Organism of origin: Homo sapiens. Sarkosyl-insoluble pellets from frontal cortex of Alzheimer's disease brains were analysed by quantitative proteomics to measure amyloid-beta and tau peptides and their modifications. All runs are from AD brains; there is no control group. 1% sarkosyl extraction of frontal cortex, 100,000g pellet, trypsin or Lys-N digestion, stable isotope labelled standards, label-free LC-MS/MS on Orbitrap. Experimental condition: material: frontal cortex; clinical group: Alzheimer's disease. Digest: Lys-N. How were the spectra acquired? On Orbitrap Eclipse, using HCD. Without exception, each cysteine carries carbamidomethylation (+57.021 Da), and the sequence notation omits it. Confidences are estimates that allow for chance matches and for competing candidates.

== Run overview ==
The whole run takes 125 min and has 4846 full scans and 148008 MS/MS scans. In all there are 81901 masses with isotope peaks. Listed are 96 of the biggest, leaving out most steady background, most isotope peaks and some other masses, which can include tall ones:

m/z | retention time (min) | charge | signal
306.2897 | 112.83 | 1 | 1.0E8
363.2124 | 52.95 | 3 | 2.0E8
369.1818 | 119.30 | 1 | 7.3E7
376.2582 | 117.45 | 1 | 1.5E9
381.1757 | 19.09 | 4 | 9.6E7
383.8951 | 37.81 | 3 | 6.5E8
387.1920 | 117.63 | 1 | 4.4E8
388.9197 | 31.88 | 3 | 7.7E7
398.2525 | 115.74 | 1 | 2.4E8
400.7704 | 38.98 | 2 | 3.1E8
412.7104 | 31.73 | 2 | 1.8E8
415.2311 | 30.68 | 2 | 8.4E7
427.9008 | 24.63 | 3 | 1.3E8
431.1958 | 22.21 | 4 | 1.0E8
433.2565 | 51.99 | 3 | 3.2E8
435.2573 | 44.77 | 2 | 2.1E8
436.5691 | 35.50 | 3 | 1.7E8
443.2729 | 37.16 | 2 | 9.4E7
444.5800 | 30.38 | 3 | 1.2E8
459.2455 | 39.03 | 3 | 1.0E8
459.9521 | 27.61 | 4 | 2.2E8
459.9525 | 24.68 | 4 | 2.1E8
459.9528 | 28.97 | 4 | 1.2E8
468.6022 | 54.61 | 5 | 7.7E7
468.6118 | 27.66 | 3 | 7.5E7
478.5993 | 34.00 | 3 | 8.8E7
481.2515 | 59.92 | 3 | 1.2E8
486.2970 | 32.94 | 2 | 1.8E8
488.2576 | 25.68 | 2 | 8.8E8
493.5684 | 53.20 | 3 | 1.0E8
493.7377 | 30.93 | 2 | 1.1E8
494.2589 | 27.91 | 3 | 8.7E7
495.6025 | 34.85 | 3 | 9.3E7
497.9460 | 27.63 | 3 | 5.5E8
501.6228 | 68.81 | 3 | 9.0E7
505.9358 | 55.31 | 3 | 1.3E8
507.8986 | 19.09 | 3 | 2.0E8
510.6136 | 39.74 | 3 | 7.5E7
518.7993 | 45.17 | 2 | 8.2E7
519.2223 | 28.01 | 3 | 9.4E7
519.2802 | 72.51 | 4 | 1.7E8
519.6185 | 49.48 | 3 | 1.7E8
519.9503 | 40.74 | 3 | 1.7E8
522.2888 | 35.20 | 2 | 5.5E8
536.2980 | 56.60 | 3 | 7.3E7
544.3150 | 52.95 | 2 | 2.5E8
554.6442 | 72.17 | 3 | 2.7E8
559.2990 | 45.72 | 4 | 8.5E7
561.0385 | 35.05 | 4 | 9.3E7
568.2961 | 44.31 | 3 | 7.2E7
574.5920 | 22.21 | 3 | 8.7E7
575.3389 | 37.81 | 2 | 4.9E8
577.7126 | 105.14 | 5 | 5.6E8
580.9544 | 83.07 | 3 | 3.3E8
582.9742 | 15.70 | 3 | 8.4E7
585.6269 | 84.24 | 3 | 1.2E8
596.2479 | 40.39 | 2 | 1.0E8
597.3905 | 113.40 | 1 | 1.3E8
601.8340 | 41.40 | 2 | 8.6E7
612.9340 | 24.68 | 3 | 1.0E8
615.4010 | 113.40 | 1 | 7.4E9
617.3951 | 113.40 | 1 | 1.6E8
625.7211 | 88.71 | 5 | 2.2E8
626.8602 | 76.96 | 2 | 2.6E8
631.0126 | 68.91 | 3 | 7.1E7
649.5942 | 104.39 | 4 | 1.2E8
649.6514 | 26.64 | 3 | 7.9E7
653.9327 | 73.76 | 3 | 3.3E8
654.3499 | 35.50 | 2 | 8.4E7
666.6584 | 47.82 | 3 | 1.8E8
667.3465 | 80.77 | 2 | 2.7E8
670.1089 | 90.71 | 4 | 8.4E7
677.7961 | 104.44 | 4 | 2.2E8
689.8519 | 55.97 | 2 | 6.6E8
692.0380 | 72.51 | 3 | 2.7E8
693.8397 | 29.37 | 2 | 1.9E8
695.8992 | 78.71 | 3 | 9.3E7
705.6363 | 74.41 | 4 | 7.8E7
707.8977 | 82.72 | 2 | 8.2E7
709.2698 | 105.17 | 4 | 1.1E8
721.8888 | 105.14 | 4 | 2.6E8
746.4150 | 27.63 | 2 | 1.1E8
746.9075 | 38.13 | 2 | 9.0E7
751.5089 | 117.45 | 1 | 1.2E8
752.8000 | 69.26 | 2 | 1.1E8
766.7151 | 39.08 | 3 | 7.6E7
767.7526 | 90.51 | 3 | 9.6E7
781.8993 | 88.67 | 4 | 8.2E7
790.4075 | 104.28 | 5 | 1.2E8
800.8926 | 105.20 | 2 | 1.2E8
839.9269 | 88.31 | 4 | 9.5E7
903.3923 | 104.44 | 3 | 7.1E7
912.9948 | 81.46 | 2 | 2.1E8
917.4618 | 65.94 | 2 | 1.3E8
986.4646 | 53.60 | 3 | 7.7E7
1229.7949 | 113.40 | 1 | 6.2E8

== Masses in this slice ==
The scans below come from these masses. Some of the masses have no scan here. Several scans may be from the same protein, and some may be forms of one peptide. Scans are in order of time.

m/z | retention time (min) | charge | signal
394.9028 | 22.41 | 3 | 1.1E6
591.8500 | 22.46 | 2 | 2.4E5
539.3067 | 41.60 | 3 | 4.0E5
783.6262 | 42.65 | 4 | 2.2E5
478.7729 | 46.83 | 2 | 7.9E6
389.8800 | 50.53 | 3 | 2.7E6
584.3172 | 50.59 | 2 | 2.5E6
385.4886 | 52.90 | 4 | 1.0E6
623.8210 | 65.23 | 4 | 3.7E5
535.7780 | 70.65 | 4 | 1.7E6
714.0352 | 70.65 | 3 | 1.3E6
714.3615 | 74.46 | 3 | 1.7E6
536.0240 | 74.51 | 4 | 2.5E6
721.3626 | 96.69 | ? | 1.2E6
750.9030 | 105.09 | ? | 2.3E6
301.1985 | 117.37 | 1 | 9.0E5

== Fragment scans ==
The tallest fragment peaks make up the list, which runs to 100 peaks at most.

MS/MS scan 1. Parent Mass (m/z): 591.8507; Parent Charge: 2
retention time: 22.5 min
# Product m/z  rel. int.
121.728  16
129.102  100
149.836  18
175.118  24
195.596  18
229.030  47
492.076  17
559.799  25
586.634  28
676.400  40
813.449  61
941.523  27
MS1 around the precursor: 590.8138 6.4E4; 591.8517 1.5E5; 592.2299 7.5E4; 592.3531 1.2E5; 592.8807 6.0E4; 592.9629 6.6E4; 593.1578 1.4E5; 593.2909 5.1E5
Putative peptide: KLQHSTSILR, highly likely, 90%
Protein: IQ motif and SEC7 domain-containing protein 1 (IQSEC1, Q6DN90)
Matched peaks: 175.118 -> y1 | 676.400 -> y6 | 813.449 -> y7 | 941.523 -> y8

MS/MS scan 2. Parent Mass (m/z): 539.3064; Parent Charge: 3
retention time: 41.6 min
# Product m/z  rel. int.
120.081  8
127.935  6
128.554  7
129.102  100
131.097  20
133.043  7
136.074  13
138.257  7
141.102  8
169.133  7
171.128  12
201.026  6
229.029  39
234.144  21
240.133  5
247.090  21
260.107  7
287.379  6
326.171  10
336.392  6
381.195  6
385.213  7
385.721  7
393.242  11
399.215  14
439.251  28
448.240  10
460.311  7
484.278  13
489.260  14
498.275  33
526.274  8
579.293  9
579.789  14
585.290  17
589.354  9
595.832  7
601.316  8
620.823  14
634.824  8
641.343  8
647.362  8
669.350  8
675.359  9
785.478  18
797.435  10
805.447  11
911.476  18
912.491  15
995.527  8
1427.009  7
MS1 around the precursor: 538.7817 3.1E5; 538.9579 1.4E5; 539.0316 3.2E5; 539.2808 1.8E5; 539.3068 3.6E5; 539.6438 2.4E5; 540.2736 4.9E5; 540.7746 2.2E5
Putative peptide: KKVVCESPVEIIKS, highly likely, 90%
Protein: Isoform 2 of Breast carcinoma-amplified sequence 1 (BCAS1, O75363-2)
Matched peaks: 129.102 -> b2++ | 133.043 -> C(cam) immonium | 234.144 -> y2 | 326.171 -> int(PVE) | 393.242 -> y7++ | 439.251 -> int(PVEI) | 460.311 -> y4 | 589.354 -> y5 | 785.478 -> y7 | 911.476 -> b8-NH3

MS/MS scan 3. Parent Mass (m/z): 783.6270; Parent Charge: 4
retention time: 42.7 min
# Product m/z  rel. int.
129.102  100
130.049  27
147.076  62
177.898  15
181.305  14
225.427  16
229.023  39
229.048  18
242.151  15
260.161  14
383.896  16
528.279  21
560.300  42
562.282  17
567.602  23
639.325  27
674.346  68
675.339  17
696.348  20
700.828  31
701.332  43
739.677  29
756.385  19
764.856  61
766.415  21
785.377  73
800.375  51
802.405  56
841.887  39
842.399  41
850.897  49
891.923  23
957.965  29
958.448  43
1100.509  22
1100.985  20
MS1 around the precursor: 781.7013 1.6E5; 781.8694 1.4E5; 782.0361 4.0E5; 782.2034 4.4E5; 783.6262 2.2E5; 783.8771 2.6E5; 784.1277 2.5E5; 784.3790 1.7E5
Putative peptide: KQEAKEPAQCTEQATVDTNSLQNGDKLQ, highly likely, 90%
Protein: Isoform 2 of Breast carcinoma-amplified sequence 1 (BCAS1, O75363-2) (or a close relative)
Matched peaks: 130.049 -> y1-NH3 | 147.076 -> y1 | 242.151 -> y2-H2O | 260.161 -> y2 | 560.300 -> y5 | 567.602 -> b15+++ | 674.346 -> y6 | 700.828 -> b12++ | 701.332 -> b12++ M+1 | 739.677 -> b20+++ | 764.856 -> b13++ | 785.377 -> y7-NH3 | 800.375 -> b14++ | 802.405 -> y7 | 841.887 -> b15-H2O++ | 850.897 -> b15++ | 891.923 -> b16-NH3++

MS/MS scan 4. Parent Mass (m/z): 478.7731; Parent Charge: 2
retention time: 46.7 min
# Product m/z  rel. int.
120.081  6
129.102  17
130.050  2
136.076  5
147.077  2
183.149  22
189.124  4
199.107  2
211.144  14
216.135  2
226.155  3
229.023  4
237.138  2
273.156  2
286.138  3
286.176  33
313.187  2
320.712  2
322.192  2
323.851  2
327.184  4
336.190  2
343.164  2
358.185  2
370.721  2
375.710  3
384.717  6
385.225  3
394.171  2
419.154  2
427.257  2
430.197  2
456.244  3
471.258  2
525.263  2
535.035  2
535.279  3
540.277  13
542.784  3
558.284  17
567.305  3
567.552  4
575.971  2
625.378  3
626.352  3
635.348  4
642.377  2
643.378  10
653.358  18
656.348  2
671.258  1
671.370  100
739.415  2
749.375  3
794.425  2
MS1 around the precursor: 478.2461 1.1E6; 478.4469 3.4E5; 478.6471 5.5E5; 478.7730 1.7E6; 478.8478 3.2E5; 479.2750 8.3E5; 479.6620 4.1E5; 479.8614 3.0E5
Putative peptide: KSGPTSLPLG, almost certain, 99%
Protein: Isoform 2 of Breast carcinoma-amplified sequence 1 (BCAS1, O75363-2) (or a close relative)
Matched peaks: 183.149 -> int(LP-CO) | 189.124 -> y2 | 199.107 -> b2-NH3 | 211.144 -> int(LP) | 216.135 -> b2 | 273.156 -> b3 | 286.138 -> int(PTS) | 286.176 -> y3 | 327.184 -> b7-H2O++ | 336.190 -> b7++ | 343.164 -> int(SGPT) | 375.710 -> b8-H2O++ | 384.717 -> b8++ | 471.258 -> b5 | 540.277 -> b6-H2O | 558.284 -> b6 | 643.378 -> a7 | 653.358 -> b7-H2O | 671.370 -> b7

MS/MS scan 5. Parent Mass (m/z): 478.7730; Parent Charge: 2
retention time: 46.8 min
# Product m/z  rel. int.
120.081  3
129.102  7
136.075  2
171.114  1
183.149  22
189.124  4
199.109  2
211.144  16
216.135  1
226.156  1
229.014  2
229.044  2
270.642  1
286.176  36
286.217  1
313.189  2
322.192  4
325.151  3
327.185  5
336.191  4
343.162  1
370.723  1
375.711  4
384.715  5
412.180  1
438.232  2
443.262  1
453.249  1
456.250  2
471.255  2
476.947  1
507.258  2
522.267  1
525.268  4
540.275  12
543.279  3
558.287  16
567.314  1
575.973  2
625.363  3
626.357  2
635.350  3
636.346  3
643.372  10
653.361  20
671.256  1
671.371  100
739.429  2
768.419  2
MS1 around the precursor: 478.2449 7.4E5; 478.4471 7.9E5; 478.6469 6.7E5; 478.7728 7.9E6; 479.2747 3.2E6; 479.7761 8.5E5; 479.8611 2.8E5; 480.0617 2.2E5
The same precursor as scan 4 and at about the same time. Recurring here: scan 4's b2, b5, b6, b7, b7++, b8++, y2 and y3.
Putative peptide: KSGPTSLPLG, almost certain, 99%
Protein: Isoform 2 of Breast carcinoma-amplified sequence 1 (BCAS1, O75363-2) (or a close relative)
Matched peaks: 171.114 -> y2-H2O | 183.149 -> int(LP-CO) | 189.124 -> y2 | 199.109 -> b2-NH3 | 211.144 -> int(LP) | 216.135 -> b2 | 270.642 -> b6-H2O++ | 286.176 -> y3 | 327.185 -> b7-H2O++ | 336.191 -> b7++ | 343.162 -> int(SGPT) | 375.711 -> b8-H2O++ | 384.715 -> b8++ | 443.262 -> a5 | 453.249 -> b5-H2O | 471.255 -> b5 | 540.275 -> b6-H2O | 558.287 -> b6 | 643.372 -> a7 | 653.361 -> b7-H2O | 671.371 -> b7 | 768.419 -> b8

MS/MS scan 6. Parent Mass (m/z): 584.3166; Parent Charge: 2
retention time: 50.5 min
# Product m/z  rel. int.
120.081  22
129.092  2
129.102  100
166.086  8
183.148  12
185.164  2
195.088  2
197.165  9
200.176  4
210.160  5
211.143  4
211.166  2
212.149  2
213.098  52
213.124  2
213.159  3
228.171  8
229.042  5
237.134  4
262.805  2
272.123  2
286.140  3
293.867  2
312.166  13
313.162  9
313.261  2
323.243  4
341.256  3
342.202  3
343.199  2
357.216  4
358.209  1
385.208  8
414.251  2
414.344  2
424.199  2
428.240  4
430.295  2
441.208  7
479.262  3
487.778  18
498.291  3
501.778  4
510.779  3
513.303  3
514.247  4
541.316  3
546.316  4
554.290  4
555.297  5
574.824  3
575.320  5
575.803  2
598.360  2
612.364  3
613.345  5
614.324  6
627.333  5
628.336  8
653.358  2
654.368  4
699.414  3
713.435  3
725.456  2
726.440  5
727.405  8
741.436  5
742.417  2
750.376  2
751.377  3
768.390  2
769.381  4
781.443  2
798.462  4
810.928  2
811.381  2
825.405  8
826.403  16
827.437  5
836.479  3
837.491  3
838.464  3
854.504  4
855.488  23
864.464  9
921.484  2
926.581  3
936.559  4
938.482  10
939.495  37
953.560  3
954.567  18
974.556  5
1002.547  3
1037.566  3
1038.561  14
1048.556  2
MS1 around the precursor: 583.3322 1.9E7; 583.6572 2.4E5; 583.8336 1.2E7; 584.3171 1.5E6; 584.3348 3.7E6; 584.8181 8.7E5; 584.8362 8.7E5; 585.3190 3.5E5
Putative peptide: KRQQSLGGFF, highly likely, 90%
Protein: Isoform 2 of Breast carcinoma-amplified sequence 1 (BCAS1, O75363-2) (or a close relative)
Matched peaks: 120.081 -> F immonium | 166.086 -> y1 | 428.240 -> b8++ | 501.778 -> b9++ | 541.316 -> b4 | 575.320 -> precursor-H2O++ | 575.803 -> precursor-NH3++ | 741.436 -> b6 | 781.443 -> b7-NH3 | 798.462 -> b7 | 838.464 -> b8-NH3 | 855.488 -> b8 | 974.556 -> a9 | 1002.547 -> b9
Likely co-fragmented peptide: KVLGDVIEVHG [z=2] - 213.098 -> y2 | 228.171 -> b2 | 312.166 -> y3 | 341.256 -> b3 | 441.208 -> y4 | 513.303 -> b5 | 554.290 -> y5 | 653.358 -> y6 | 725.456 -> b7 | 768.390 -> y7 | 825.405 -> y8 | 1037.566 -> y10

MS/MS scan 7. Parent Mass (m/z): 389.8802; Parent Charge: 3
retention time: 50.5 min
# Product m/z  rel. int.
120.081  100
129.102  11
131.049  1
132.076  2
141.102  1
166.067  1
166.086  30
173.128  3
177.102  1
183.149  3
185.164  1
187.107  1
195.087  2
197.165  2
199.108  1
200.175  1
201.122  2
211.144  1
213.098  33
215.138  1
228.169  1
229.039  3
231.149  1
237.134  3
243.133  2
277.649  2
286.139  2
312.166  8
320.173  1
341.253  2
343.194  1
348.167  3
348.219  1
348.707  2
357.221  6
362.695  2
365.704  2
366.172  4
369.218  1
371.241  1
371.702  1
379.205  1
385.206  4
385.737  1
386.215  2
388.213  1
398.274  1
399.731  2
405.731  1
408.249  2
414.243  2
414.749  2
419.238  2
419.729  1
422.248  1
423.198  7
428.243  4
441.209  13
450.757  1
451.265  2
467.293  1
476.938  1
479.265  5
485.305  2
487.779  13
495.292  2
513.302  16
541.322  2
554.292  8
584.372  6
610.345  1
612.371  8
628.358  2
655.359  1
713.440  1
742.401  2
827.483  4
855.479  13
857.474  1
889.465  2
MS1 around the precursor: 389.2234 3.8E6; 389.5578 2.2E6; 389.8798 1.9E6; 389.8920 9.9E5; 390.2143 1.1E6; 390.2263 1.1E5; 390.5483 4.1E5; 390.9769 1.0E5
The same neutral mass as scan 6, in a different charge state and at about the same time. The peaks in common include that scan's b4, b8, b8++ and y1.
Putative peptide: KRQQSLGGFF, almost certain, 99%
Protein: Isoform 2 of Breast carcinoma-amplified sequence 1 (BCAS1, O75363-2) (or a close relative)
Matched peaks: 120.081 -> F immonium | 166.086 -> y1 | 173.128 -> int(SL-CO) | 201.122 -> int(SL) | 399.731 -> b7++ | 419.238 -> b8-H2O++ | 419.729 -> b8-NH3++ | 428.243 -> b8++ | 541.322 -> b4 | 610.345 -> b5-H2O | 628.358 -> b5 | 827.483 -> a8 | 855.479 -> b8
Likely co-fragmented peptide: KVLGDVIEVHG [z=3] - 213.098 -> y2 | 228.169 -> b2 | 312.166 -> y3 | 341.253 -> b3 | 398.274 -> b4 | 441.209 -> y4 | 513.302 -> b5 | 554.292 -> y5 | 612.371 -> b6

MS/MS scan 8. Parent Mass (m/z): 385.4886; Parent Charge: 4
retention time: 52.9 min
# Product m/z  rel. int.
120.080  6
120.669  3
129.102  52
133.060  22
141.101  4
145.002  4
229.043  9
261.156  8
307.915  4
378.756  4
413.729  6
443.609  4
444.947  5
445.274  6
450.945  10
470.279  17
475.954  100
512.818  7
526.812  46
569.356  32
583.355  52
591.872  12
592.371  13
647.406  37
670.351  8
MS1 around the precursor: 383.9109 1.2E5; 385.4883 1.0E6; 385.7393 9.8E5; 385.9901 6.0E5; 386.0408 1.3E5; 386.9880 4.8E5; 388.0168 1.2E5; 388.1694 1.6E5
Putative peptide: unassigned

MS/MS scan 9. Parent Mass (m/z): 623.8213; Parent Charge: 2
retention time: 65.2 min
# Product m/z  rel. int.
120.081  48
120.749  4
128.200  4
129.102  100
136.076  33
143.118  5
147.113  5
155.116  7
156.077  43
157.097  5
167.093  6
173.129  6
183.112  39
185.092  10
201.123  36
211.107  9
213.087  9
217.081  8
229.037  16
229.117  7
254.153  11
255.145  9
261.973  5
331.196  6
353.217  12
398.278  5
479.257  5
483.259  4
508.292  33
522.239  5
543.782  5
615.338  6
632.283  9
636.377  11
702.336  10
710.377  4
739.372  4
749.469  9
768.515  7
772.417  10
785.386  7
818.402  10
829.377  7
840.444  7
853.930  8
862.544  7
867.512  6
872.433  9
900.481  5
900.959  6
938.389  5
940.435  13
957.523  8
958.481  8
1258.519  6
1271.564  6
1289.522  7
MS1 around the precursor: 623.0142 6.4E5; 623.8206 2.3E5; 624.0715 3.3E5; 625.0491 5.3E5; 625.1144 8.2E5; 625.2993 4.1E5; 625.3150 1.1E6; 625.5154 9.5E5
Putative peptide: not identified

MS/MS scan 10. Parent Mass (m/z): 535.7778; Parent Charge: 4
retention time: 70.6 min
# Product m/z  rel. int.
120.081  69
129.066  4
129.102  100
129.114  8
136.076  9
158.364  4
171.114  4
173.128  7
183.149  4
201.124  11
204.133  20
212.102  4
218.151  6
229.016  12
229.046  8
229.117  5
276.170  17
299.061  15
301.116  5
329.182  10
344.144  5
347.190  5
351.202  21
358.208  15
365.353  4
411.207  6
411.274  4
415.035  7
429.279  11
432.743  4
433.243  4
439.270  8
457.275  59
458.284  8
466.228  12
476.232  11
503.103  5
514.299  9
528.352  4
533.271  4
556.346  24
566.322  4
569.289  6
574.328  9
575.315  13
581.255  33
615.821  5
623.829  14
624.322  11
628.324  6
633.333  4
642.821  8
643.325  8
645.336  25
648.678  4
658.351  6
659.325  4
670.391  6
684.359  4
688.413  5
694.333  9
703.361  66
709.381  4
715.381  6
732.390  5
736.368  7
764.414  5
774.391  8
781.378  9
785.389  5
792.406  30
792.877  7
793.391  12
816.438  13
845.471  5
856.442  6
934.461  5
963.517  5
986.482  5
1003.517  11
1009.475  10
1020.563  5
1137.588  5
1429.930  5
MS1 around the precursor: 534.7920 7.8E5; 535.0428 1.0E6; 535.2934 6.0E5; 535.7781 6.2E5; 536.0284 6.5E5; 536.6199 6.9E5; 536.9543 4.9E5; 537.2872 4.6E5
Putative peptide: KGTAVVNGEFKDLSLDDFKG, almost certain, 99%
Protein: Thioredoxin-dependent peroxide reductase, mitochondrial (PRDX3, P30048)
Matched peaks: 120.081 -> F immonium | 204.133 -> y2 | 329.182 -> int(GTAV) | 344.144 -> int(LDD) | 351.202 -> y3 | 358.208 -> b4 | 429.279 -> a5 | 439.270 -> b5-H2O | 457.275 -> b5 | 466.228 -> y4 | 528.352 -> a6 | 556.346 -> b6 | 566.322 -> b11++ | 569.289 -> y10++ | 581.255 -> y5 | 623.829 -> b12++ | 642.821 -> y11++ | 643.325 -> y11++ M+1 | 670.391 -> b7 | 694.333 -> y6 | 715.381 -> b14-NH3++ | 781.378 -> y7 | 792.877 -> y14++ | 856.442 -> b9 | 986.482 -> b10-NH3 | 1003.517 -> b10 | 1009.475 -> y9 | 1137.588 -> y10

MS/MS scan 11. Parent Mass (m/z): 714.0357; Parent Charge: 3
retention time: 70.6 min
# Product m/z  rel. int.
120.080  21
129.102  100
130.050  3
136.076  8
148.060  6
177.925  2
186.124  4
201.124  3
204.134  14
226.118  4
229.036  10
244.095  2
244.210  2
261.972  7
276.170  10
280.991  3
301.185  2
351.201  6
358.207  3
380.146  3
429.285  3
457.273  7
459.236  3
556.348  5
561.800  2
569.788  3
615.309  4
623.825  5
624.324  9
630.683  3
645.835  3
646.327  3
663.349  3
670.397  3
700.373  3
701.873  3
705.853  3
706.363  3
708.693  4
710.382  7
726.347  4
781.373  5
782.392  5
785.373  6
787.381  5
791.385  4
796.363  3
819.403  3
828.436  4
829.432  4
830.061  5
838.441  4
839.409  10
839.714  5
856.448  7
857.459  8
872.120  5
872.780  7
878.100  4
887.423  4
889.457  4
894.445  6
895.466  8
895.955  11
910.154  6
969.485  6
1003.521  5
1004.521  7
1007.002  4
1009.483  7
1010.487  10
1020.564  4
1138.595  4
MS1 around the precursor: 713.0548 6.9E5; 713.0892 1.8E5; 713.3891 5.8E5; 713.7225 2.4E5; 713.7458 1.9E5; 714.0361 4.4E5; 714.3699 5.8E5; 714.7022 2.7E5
The same neutral mass as scan 10, in a different charge state and at about the same time. The peaks in common include that scan's b7, b9, b10, b12++, y2, y3, y7 and y9.
Putative peptide: KGTAVVNGEFKDLSLDDFKG, almost certain, 99%
Protein: Thioredoxin-dependent peroxide reductase, mitochondrial (PRDX3, P30048)
Matched peaks: 120.080 -> F immonium | 186.124 -> b2 | 204.134 -> y2 | 351.201 -> y3 | 358.207 -> b4 | 429.285 -> a5 | 457.273 -> b5 | 556.348 -> b6 | 615.309 -> b12-NH3++ | 623.825 -> b12++ | 670.397 -> b7 | 710.382 -> b8-NH3 | 781.373 -> y7 | 829.432 -> b16-NH3++ | 838.441 -> b9-H2O | 839.409 -> b9-NH3 | 856.448 -> b9 | 894.445 -> y8 | 895.466 -> b17++ | 969.485 -> y18-NH3++ | 1003.521 -> b10 | 1004.521 -> b10 M+1 | 1009.483 -> y9

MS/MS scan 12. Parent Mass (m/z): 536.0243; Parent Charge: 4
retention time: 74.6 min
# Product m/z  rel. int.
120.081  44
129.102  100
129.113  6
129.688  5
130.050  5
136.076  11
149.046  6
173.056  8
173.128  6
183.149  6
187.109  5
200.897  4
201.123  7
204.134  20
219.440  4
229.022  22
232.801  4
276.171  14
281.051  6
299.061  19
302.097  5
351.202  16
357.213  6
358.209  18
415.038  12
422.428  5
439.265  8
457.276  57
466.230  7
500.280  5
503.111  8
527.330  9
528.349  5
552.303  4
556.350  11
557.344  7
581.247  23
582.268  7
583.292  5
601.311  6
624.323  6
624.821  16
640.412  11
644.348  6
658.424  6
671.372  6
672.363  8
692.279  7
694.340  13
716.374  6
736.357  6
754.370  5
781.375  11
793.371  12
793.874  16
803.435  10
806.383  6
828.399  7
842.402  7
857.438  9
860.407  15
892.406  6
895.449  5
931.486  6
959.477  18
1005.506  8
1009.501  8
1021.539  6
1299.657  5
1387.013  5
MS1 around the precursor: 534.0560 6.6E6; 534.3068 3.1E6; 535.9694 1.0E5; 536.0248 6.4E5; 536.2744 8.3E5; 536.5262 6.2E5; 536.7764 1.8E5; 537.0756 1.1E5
Against scan 11, this peptide measures about 0.98 Da heavier. The peaks in common include scan 11's b4, b5, b6, y2, y3 and y7. Moved by the same mass, divided by the ion's charge: scan 11's b7 to 671.372, b9 to 857.438, b12++ to 624.323.
Putative peptide: KGTAVVN[Deamidated]GEFKDLSLDDFKG, almost certain, 98%
Protein: Thioredoxin-dependent peroxide reductase, mitochondrial (PRDX3, P30048)
Matched peaks: 120.081 -> F immonium | 187.109 -> y2-NH3 | 204.134 -> y2 | 302.097 -> int(N[Deamidated]GE) | 351.202 -> y3 | 357.213 -> int(KDL) | 358.209 -> b4 | 439.265 -> b5-H2O | 457.276 -> b5 | 466.230 -> y4 | 528.349 -> a6 | 556.350 -> b6 | 624.323 -> b12++ | 671.372 -> b7 | 694.340 -> y6 | 781.375 -> y7 | 793.371 -> y14++ | 793.874 -> y14++ M+1 | 857.438 -> b9

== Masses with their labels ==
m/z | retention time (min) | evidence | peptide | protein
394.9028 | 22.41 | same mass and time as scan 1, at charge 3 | KLQHSTSILR | IQSEC1
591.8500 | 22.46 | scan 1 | KLQHSTSILR | IQSEC1
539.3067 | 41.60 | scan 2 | KKVVCESPVEIIKS | BCAS1
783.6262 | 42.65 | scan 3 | KQEAKEPAQCTEQATVDTNSLQNGDKLQ | BCAS1 (or a close relative)
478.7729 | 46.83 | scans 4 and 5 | KSGPTSLPLG | BCAS1 (or a close relative)
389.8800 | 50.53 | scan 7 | KRQQSLGGFF | BCAS1 (or a close relative)
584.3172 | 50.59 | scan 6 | KRQQSLGGFF | BCAS1 (or a close relative)
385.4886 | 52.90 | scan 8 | not assigned | -
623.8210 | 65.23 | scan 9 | not assigned | -
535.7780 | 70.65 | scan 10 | KGTAVVNGEFKDLSLDDFKG | PRDX3
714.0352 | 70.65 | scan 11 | KGTAVVNGEFKDLSLDDFKG | PRDX3
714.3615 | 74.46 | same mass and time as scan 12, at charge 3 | KGTAVVN[Deamidated]GEFKDLSLDDFKG | PRDX3
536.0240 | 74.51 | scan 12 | KGTAVVN[Deamidated]GEFKDLSLDDFKG | PRDX3
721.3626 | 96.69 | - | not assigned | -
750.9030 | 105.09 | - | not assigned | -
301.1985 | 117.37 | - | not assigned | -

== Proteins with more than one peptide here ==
- Scans 2, 3, 4, 5, 6 and 7: 4 peptides of Isoform 2 of Breast carcinoma-amplified sequence 1 (BCAS1, O75363-2). These scans cover residues 410-419, 424-437, 525-552 and 557-566 of its 614 residues. 3 of the peptides could also come from a close relative.